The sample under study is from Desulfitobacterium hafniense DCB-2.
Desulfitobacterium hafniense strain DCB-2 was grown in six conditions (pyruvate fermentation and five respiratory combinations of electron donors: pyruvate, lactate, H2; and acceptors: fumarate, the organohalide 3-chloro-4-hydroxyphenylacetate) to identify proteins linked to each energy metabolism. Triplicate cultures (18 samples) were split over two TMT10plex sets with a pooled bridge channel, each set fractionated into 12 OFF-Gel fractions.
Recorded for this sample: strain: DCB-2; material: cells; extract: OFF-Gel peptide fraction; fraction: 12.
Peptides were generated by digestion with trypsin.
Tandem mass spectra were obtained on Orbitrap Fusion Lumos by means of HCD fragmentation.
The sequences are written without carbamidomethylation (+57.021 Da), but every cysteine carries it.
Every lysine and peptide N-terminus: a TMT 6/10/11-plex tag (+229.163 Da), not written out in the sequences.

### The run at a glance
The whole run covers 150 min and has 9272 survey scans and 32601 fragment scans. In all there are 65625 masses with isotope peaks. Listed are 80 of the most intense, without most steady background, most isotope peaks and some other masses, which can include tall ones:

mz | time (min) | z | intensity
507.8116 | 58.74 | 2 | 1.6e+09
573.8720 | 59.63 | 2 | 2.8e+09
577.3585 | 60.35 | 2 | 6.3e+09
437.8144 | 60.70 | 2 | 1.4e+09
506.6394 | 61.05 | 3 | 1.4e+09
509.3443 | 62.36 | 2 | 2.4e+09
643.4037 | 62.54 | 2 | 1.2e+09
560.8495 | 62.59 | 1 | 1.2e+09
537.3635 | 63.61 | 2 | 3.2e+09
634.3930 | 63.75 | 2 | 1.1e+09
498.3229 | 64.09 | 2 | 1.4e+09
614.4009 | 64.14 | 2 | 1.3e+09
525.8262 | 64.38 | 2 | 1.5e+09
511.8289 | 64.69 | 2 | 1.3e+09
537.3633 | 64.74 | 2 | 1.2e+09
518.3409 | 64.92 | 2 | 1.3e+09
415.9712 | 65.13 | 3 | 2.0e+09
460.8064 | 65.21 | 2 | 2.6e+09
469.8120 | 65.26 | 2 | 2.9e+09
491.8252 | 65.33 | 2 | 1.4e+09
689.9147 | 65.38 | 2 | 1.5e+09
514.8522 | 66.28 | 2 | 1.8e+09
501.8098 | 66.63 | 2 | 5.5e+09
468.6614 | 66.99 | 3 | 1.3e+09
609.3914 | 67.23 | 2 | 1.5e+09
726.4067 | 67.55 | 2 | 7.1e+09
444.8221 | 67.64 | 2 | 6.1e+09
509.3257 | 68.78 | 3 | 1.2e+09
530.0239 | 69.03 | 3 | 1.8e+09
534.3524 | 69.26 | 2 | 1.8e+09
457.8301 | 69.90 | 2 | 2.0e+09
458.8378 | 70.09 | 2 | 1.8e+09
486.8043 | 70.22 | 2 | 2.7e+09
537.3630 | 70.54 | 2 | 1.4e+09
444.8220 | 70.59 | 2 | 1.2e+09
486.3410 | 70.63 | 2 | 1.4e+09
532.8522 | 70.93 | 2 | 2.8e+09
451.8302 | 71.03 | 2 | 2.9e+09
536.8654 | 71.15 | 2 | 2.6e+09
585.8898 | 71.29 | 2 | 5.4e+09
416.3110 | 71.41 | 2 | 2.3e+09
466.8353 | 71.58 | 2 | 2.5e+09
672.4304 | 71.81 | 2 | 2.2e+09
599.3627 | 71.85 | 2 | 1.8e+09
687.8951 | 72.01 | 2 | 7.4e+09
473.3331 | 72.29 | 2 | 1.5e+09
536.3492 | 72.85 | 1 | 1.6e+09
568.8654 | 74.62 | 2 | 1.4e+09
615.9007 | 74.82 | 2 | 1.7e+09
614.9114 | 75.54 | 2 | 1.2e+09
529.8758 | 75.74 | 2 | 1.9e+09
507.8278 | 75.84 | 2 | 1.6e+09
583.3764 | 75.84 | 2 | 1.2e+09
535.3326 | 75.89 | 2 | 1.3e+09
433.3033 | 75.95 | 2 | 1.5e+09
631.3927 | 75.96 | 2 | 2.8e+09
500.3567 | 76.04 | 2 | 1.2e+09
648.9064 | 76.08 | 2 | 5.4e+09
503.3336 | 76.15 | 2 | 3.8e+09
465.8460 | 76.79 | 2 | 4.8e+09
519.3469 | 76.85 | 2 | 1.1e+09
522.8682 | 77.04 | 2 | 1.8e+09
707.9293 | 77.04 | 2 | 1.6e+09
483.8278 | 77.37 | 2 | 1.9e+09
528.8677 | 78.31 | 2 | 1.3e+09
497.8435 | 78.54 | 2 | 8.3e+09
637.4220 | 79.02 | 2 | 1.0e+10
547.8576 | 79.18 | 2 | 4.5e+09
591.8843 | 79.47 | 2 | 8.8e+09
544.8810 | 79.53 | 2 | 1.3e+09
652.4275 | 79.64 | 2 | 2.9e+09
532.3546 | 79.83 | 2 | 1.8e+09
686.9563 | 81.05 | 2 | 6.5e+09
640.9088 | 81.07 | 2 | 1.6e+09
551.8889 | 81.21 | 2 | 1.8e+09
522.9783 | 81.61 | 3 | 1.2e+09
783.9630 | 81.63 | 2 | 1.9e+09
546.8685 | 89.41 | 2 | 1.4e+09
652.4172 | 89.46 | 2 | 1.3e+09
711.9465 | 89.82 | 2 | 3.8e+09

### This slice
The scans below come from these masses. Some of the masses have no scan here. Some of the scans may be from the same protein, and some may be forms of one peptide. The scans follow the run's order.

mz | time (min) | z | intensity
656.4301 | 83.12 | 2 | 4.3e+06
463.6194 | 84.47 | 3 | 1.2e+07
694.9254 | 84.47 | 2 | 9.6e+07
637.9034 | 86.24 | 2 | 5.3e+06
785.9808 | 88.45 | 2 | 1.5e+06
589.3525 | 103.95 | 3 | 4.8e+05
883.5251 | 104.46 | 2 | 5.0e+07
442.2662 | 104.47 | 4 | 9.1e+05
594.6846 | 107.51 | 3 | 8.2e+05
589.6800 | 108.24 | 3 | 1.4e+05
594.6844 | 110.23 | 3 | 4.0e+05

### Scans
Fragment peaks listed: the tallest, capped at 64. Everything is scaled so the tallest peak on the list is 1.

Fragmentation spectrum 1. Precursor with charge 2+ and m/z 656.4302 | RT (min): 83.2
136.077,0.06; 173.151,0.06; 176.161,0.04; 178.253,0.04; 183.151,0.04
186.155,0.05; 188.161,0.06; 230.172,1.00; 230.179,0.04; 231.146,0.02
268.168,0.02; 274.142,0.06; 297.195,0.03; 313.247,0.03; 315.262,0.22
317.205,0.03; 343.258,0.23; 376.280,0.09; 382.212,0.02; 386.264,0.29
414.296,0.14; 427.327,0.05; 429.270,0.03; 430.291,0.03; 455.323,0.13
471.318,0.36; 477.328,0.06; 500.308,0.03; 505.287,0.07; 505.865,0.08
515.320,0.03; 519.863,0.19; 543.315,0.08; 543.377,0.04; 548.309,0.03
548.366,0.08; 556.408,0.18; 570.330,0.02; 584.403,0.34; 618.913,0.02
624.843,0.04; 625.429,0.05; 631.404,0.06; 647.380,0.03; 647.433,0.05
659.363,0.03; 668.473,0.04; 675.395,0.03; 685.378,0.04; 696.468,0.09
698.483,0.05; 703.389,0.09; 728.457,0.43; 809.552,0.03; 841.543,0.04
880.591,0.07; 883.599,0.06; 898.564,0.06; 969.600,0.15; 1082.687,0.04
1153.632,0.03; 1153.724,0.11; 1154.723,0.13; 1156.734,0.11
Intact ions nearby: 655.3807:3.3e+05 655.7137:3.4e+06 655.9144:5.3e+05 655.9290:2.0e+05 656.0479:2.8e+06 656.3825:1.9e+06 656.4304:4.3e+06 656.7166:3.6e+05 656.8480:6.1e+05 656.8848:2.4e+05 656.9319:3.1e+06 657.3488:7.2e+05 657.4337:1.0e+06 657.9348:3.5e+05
Interpreted peaks:
intact tag 230.172
y5+ 728.457
b3+ 471.318
b4+ 584.403
b1+ 343.258
a1+ 315.262
b6++ 519.863
a4+ 556.408
y8+ 969.600
b2+ 414.296
y7+ 898.564
y3+ 274.142
y4+ 631.404
int GLPK 625.429
y6+ 841.543
int GLP 268.168
b8++ 618.913
Proposed sequence: IAGLPKPTG, probability 0.99
From: Sulfur relay protein, TusE/DsrC/DsvC family (Dhaf_0261, B8G0R0)

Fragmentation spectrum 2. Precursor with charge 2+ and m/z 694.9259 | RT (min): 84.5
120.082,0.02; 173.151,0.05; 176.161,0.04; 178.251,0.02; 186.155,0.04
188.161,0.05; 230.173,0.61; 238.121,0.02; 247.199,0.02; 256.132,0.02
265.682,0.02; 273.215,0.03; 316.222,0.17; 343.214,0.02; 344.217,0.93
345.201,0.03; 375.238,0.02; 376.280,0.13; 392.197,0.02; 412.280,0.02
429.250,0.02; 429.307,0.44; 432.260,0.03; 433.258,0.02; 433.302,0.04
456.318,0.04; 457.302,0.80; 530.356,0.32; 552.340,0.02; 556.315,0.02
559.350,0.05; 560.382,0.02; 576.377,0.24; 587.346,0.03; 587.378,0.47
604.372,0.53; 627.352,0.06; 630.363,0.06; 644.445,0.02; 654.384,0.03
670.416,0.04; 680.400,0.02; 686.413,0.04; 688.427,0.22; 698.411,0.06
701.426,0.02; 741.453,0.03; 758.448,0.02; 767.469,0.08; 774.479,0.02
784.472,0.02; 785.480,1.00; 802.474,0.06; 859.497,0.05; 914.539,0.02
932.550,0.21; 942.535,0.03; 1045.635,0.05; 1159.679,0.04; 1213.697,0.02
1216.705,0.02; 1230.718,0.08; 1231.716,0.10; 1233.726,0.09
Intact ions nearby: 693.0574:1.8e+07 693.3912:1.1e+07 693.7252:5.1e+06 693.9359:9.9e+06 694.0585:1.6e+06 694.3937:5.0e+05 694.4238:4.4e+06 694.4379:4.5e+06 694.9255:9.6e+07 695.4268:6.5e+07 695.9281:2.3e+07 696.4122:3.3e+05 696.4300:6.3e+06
Interpreted peaks:
y6+ 785.480
b1+ 344.217
b2+ 457.302
intact tag 230.173
b3+ 604.372
y4+ 587.378
a2+ 429.307
y3+ 530.356
a3+ 576.377
y5+ 688.427
y7+ 932.550
a1+ 316.222
y1+ 376.280
y6-H2O+ 767.469
b5+ 802.474
y8+ 1045.635
b6+ 859.497
y2+ 433.302
parent-NH3++ 686.413
y5-H2O+ 670.416
b3-NH3+ 587.346
y7-H2O+ 914.539
a5+ 774.479
b4+ 701.426
int PTG-H2O 238.121
immonium F 120.082
int PTG 256.132
Proposed sequence: NLFPTGPGK, probability 0.99
From: Sulfur relay protein, TusE/DsrC/DsvC family (Dhaf_0261, B8G0R0)

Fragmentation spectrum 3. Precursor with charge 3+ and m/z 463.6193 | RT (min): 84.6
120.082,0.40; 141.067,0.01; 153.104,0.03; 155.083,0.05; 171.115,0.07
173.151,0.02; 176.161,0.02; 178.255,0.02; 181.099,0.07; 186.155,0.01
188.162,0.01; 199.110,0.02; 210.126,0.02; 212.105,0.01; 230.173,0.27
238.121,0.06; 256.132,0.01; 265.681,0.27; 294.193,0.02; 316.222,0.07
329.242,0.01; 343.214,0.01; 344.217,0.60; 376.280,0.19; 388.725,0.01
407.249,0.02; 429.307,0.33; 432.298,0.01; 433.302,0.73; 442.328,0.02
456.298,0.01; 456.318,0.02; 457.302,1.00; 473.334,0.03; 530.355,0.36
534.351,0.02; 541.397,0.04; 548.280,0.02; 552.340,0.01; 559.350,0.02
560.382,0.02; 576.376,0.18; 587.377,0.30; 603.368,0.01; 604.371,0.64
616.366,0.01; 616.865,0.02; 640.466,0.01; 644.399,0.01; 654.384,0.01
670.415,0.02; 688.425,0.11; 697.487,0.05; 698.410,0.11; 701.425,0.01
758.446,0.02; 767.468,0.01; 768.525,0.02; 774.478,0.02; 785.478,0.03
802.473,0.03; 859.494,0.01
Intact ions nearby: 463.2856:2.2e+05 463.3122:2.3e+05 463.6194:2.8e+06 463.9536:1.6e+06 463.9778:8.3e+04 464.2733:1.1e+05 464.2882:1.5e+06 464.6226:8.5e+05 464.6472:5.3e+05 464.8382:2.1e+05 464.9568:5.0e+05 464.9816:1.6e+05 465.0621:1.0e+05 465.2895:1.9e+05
The same neutral mass as scan 2, at another charge and at about the same time. Shared peaks include that scan's b5+, b6+, y1+, y2+, y3+, y4+, y5+ and y6+.
Interpreted peaks:
b2+ 457.302
y2+ 433.302
b3+ 604.371
b1+ 344.217
immonium F 120.082
y3+ 530.355
a2+ 429.307
y4+ 587.377
y3++ 265.681
intact tag 230.173
y1+ 376.280
a3+ 576.376
y5+ 688.425
int PT-H2O 181.099
a1+ 316.222
int PT-CO 171.115
int PTG-H2O 238.121
int GP 155.083
y6+ 785.478
b5+ 802.473
int PT 199.110
a5+ 774.478
y5-H2O+ 670.415
y4++ 294.193
b6+ 859.494
int GPG 212.105
b4+ 701.425
y6-H2O+ 767.468
int PTG 256.132
Proposed sequence: NLFPTGPGK, probability 0.99
From: Sulfur relay protein, TusE/DsrC/DsvC family (Dhaf_0261, B8G0R0)

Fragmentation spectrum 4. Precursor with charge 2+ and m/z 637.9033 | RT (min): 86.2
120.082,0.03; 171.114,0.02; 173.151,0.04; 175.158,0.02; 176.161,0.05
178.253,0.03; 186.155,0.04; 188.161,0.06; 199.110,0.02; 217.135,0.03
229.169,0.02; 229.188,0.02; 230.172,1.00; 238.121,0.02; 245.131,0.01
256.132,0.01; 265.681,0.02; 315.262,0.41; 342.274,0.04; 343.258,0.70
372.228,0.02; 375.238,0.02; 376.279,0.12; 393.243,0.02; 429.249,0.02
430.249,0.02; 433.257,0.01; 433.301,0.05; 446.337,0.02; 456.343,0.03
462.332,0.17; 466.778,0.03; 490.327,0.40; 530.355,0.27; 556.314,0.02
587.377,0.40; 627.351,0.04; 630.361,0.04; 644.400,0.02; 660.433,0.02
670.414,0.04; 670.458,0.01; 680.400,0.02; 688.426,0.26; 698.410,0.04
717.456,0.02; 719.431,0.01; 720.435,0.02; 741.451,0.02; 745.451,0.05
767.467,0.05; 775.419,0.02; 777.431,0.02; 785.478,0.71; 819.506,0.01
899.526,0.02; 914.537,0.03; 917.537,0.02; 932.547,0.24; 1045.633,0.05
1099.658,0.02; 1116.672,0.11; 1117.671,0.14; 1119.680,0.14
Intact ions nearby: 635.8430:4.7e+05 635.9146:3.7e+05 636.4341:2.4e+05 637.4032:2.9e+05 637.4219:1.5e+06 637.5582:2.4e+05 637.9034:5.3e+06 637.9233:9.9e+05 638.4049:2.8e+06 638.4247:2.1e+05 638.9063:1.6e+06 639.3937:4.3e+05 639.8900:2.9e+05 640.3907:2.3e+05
Relative to scan 3, this peptide measures about 114.04 Da lighter. The peaks in common include that scan's y1+, y2+, y3+ and y6+. Shifted by that mass: that scan's b2+ to 343.258 (b1+ here), b3+ to 490.327 (b2+ here), b4+ to 587.377 (b3+ here), b5+ to 688.426 (b4+ here), b6+ to 745.451 (b5+ here).
Interpreted peaks:
intact tag 230.172
y6+ 785.478
b1+ 343.258
a1+ 315.262
b3+ 587.377
b2+ 490.327
y3+ 530.355
b4+ 688.426
y7+ 932.547
a2+ 462.332
y1+ 376.279
y6-H2O+ 767.467
y2+ 433.301
b5+ 745.451
b4-H2O+ 670.414
int FP-CO 217.135
immonium F 120.082
y7-H2O+ 914.537
y7++ 466.778
int PT-CO 171.114
y6++ 393.243
int PTG-H2O 238.121
int PT 199.110
a4+ 660.433
a5+ 717.456
b7+ 899.526
int PTG 256.132
int FP 245.131
Proposed sequence: LFPTGPGK, probability 0.99
From: Sulfur relay protein, TusE/DsrC/DsvC family (Dhaf_0261, B8G0R0)

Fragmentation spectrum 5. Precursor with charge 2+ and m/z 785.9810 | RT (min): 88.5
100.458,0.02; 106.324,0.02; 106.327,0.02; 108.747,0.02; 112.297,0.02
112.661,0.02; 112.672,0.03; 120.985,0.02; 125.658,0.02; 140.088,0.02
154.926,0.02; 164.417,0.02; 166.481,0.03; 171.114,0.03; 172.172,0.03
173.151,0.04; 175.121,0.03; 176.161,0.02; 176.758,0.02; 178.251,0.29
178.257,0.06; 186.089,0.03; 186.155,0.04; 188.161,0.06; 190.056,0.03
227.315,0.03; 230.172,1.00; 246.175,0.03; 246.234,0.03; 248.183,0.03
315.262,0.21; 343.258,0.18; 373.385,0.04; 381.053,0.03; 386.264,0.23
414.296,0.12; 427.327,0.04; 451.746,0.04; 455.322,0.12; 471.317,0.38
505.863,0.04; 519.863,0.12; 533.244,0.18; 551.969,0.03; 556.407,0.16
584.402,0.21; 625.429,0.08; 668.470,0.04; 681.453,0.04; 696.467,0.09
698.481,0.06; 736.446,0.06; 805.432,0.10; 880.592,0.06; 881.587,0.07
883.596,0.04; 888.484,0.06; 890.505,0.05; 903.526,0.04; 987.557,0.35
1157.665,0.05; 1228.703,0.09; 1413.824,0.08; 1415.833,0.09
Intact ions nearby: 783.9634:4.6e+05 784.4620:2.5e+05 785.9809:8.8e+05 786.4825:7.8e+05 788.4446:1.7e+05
Compared with scan 1, the neutral mass is about 259.10 Da heavier. Shared peaks include that scan's b1+, b2+, b3+, b4+ and b6++. Shifted by that mass: scan 1's y3+ to 533.244 (y5+ here), y4+ to 890.505 (y6+ here), y5+ to 987.557 (y7+ here), y7+ to 1157.665 (y9+ here), y8+ to 1228.703 (y10+ here).
Interpreted peaks:
intact tag 230.172
b3+ 471.317
y7+ 987.557
b4+ 584.402
a1+ 315.262
y5+ 533.244
b1+ 343.258
a4+ 556.407
b2+ 414.296
b6++ 519.863
y10+ 1228.703
int GLPK 625.429
y9+ 1157.665
y6+ 890.505
b5+ 681.453
Proposed sequence: IAGLPKPTGCV, probability 0.99
From: Sulfur relay protein, TusE/DsrC/DsvC family (Dhaf_0261, B8G0R0)

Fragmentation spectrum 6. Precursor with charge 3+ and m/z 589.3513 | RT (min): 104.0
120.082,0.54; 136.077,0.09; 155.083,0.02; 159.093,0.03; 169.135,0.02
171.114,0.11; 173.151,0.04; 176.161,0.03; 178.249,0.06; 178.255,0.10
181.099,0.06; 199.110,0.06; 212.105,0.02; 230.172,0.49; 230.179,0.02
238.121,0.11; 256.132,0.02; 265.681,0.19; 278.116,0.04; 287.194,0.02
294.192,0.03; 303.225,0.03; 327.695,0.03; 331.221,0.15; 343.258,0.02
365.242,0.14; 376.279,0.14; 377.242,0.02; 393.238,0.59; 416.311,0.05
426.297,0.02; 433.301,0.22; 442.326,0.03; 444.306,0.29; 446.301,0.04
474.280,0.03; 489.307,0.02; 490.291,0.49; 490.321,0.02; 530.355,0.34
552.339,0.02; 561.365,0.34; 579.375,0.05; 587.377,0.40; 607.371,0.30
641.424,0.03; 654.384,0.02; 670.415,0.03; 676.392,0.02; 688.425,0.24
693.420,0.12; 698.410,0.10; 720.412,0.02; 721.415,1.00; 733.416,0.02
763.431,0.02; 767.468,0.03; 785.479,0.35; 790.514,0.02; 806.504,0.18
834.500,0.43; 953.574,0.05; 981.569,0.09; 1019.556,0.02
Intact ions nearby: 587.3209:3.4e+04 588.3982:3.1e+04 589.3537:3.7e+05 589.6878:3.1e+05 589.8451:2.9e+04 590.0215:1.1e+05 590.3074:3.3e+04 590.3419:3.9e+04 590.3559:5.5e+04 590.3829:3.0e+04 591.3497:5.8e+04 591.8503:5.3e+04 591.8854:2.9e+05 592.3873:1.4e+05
Compared with scan 2, this peptide measures about 377.19 Da heavier. Recurring here: scan 2's y1+, y2+, y3+, y4+, y5+ and y6+. Shifted by that mass: that scan's b1+ to 721.415 (b4+ here), b2+ to 834.500 (b5+ here), b3+ to 981.569 (b6+ here).
Interpreted peaks:
b4+ 721.415
immonium F 120.082
intact tag 230.172
b5+ 834.500
y4+ 587.377
y6+ 785.479
y3+ 530.355
b3+ 607.371
b2+ 444.306
y5+ 688.425
y2+ 433.301
y3++ 265.681
a5+ 806.504
b1+ 331.221
y1+ 376.279
a4+ 693.420
int PTG-H2O 238.121
int PT-CO 171.114
b6+ 981.569
immonium Y 136.077
int PT 199.110
int PT-H2O 181.099
a3+ 579.375
a2+ 416.311
a6+ 953.574
int YN 278.116
y6-H2O+ 767.468
y5-H2O+ 670.415
y4++ 294.192
a1+ 303.225
int GPG 212.105
b2-H2O+ 426.297
int GP 155.083
int PTG 256.132
Proposed sequence: TIYNLFPTGPGK, probability 0.99
From: Sulfur relay protein, TusE/DsrC/DsvC family (Dhaf_0261, B8G0R0)

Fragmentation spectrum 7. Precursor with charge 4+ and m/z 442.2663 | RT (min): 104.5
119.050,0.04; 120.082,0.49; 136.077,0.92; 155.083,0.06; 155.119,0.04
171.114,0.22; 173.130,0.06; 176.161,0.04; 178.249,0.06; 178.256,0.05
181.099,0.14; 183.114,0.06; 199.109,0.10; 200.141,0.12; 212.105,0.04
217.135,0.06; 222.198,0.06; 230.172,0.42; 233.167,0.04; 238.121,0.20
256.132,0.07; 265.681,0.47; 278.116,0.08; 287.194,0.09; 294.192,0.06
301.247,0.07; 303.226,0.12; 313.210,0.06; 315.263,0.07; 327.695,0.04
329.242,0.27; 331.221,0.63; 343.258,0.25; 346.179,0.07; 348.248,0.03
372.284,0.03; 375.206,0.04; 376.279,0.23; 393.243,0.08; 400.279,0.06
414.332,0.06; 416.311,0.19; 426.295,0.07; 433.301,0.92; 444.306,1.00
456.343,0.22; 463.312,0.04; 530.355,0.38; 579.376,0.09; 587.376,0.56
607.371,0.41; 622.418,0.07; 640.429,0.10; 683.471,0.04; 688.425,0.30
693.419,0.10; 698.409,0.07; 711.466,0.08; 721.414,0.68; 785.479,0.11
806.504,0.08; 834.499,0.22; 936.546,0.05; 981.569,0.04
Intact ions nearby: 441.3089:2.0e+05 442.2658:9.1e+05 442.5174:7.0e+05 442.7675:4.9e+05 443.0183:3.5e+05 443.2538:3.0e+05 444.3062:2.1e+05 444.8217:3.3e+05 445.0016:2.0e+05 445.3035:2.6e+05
The same neutral mass as scan 6, at another charge. Recurring here: scan 6's y1+, y2+, y3+, y3++, y4+, y4++, y5+ and y6+.
Interpreted peaks:
b2+ 444.306
y2+ 433.301
immonium Y 136.077
b4+ 721.414
b1+ 331.221
y4+ 587.376
immonium F 120.082
y3++ 265.681
intact tag 230.172
b3+ 607.371
y3+ 530.355
y5+ 688.425
y1+ 376.279
b5+ 834.499
int PT-CO 171.114
int PTG-H2O 238.121
a2+ 416.311
int PT-H2O 181.099
a1+ 303.226
y6+ 785.479
int PT 199.109
a4+ 693.419
a3+ 579.376
int YN 278.116
y6++ 393.243
a5+ 806.504
int PTG 256.132
int FPT 346.179
b2-H2O+ 426.295
y4++ 294.192
int GP 155.083
b6+ 981.569
int NLF 375.206
int GPG 212.105
Proposed sequence: TIYNLFPTGPGK, probability 0.99
From: Sulfur relay protein, TusE/DsrC/DsvC family (Dhaf_0261, B8G0R0)

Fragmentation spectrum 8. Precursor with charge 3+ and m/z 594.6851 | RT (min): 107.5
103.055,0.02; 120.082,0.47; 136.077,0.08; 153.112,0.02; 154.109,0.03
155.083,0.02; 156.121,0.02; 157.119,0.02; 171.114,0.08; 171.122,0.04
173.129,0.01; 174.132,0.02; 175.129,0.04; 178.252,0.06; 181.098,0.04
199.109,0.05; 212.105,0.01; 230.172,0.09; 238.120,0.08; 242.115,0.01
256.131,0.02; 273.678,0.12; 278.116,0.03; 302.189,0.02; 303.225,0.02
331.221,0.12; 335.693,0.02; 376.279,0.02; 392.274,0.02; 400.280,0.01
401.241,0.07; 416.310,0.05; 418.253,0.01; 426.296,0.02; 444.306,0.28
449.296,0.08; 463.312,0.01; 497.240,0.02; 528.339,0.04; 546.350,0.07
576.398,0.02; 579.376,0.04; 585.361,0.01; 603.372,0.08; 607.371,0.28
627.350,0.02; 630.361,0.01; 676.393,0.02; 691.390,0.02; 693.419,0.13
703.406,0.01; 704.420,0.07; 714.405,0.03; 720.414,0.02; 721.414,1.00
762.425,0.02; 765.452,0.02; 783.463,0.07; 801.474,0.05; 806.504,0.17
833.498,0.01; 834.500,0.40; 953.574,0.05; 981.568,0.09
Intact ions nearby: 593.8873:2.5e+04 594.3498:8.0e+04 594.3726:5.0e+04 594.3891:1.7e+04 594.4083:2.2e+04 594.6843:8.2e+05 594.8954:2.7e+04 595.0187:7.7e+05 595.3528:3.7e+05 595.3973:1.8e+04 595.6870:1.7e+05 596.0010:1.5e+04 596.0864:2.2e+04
Interpreted peaks:
b4+ 721.414
immonium F 120.082
b5+ 834.500
b3+ 607.371
b2+ 444.306
a5+ 806.504
a4+ 693.419
b1+ 331.221
y3++ 273.678
b6+ 981.568
intact tag 230.172
int PT-CO 171.114
immonium Y 136.077
int PTG-H2O 238.120
y4+ 603.372
y5+ 704.420
y3+ 546.350
y6-H2O+ 783.463
y6++ 401.241
int PT 199.109
a6+ 953.574
a2+ 416.310
y6+ 801.474
int PT-H2O 181.098
y3-H2O+ 528.339
a3+ 579.376
int YN 278.116
int PTG 256.131
a1+ 303.225
y4++ 302.189
y1+ 376.279
b2-H2O+ 426.296
b4-H2O+ 703.406
y4-H2O+ 585.361
Proposed sequence: TIYNLFPTGP(+15.99)GK, probability 0.45
From: Sulfur relay protein, TusE/DsrC/DsvC family (Dhaf_0261, B8G0R0), if the peptide is right

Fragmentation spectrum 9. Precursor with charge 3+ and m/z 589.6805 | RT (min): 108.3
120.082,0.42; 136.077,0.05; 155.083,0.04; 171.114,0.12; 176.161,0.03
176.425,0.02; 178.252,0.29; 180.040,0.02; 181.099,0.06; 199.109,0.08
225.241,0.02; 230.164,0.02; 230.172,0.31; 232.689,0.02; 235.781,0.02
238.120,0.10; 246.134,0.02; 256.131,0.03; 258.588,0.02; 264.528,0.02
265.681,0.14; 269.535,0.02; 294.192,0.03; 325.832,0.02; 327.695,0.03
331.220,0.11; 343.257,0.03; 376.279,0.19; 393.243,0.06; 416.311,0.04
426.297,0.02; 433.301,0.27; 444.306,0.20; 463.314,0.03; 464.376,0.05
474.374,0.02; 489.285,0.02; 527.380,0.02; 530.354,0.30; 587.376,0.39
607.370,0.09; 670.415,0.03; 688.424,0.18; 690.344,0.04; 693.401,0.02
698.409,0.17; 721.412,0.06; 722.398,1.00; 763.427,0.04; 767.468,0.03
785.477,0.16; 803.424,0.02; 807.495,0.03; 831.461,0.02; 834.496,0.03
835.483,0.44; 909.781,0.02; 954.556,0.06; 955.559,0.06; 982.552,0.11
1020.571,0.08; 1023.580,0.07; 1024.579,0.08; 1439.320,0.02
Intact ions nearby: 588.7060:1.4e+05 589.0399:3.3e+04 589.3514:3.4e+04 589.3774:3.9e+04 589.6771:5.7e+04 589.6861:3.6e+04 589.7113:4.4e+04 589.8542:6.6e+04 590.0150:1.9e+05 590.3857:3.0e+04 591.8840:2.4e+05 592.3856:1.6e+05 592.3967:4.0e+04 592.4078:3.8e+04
Compared with scan 7, this peptide measures about 0.98 Da heavier. The peaks in common include that scan's y2+, y3+, y3++, y4+, y4++, y5+, y6+ and y6++. Shifted by that mass: that scan's b4+ to 722.398, b5+ to 835.483, b6+ to 982.552.
Interpreted peaks:
b4+ 722.398
b5+ 835.483
immonium F 120.082
y4+ 587.376
intact tag 230.172
y3+ 530.354
y2+ 433.301
b2+ 444.306
y1+ 376.279
y5+ 688.424
y6+ 785.477
y3++ 265.681
int PT-CO 171.114
b1+ 331.220
b6+ 982.552
int PTG-H2O 238.120
b3+ 607.370
int PT 199.109
a6+ isotope 955.559
a6+ 954.556
int PT-H2O 181.099
y6++ 393.243
immonium Y 136.077
a2+ 416.311
int GP 155.083
y6-H2O+ 767.468
int PTG 256.131
y4++ 294.192
y5-H2O+ 670.415
b2-H2O+ 426.297
Proposed sequence: TIYN(+0.98)LFPTGPGK, probability 0.99
From: Sulfur relay protein, TusE/DsrC/DsvC family (Dhaf_0261, B8G0R0)

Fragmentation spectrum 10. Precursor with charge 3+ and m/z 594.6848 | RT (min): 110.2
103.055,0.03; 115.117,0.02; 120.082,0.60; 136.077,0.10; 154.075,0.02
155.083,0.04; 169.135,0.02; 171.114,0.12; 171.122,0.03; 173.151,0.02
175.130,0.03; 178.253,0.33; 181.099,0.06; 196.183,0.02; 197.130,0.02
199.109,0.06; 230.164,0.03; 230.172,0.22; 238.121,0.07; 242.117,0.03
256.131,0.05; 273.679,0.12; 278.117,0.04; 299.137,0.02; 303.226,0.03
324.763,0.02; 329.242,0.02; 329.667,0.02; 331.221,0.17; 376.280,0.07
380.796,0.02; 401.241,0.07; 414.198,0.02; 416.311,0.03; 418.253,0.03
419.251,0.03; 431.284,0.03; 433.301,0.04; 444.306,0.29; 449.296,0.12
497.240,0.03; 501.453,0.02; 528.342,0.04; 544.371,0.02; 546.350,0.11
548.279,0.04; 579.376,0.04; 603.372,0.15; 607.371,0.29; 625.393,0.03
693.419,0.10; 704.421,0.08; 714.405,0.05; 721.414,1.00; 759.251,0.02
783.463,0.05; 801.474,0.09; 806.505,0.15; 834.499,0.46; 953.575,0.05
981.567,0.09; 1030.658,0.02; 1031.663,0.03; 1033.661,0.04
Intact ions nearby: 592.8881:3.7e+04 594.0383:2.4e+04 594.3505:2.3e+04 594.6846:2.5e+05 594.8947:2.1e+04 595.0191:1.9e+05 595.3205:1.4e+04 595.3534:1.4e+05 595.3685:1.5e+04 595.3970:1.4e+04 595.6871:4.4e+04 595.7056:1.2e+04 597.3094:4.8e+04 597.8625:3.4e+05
Relative to scan 7, the neutral mass is about 16.00 Da heavier. Shared peaks include that scan's b1+, b2+, b3+, b4+, b5+, b6+, y1+ and y2+. Shifted by that mass, divided by the ion's charge: scan 7's y3+ to 546.350, y3++ to 273.679, y4+ to 603.372, y5+ to 704.421, y6+ to 801.474.
Interpreted peaks:
b4+ 721.414
immonium F 120.082
b5+ 834.499
b2+ 444.306
b3+ 607.371
intact tag 230.172
b1+ 331.221
y4+ 603.372
a5+ 806.505
int PT-CO 171.114
y3++ 273.679
y3+ 546.350
a4+ 693.419
immonium Y 136.077
y6+ 801.474
b6+ 981.567
y5+ 704.421
y1+ 376.280
int PTG-H2O 238.121
y6++ 401.241
int PT-H2O 181.099
int PT 199.109
y6-H2O+ 783.463
a6+ 953.575
int PTG 256.131
a3+ 579.376
y2+ 433.301
int YN 278.117
y3-H2O+ 528.342
a1+ 303.226
a2+ 416.311
Proposed sequence: TIYNLFPTGP(+15.99)GK, probability 0.70
From: Sulfur relay protein, TusE/DsrC/DsvC family (Dhaf_0261, B8G0R0), if the peptide is right

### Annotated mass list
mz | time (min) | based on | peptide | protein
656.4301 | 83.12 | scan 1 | IAGLPKPTG | Sulfur relay protein, TusE/DsrC/DsvC family (B8G0R0)
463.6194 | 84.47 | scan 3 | NLFPTGPGK | Sulfur relay protein, TusE/DsrC/DsvC family (B8G0R0)
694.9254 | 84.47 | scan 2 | NLFPTGPGK | Sulfur relay protein, TusE/DsrC/DsvC family (B8G0R0)
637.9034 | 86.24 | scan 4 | LFPTGPGK | Sulfur relay protein, TusE/DsrC/DsvC family (B8G0R0)
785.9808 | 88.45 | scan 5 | IAGLPKPTGCV | Sulfur relay protein, TusE/DsrC/DsvC family (B8G0R0)
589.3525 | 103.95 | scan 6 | TIYNLFPTGPGK | Sulfur relay protein, TusE/DsrC/DsvC family (B8G0R0)
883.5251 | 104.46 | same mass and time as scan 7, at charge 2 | TIYNLFPTGPGK | Sulfur relay protein, TusE/DsrC/DsvC family (B8G0R0)
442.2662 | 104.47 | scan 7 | TIYNLFPTGPGK | Sulfur relay protein, TusE/DsrC/DsvC family (B8G0R0)
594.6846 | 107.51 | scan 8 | TIYNLFPTGP(+15.99)GK (only a guess) | Sulfur relay protein, TusE/DsrC/DsvC family (B8G0R0), if the peptide is right
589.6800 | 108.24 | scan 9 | TIYN(+0.98)LFPTGPGK | Sulfur relay protein, TusE/DsrC/DsvC family (B8G0R0)
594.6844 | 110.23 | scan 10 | TIYNLFPTGP(+15.99)GK (uncertain) | Sulfur relay protein, TusE/DsrC/DsvC family (B8G0R0), if the peptide is right

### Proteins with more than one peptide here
- Scans 1, 2, 3, 4, 5, 6, 7 and 9: 5 peptides of Sulfur relay protein, TusE/DsrC/DsvC family (Dhaf_0261, B8G0R0). These scans cover residues 79-90 and 95-105 of its 105 residues. Scans 8 and 10 may belong here too.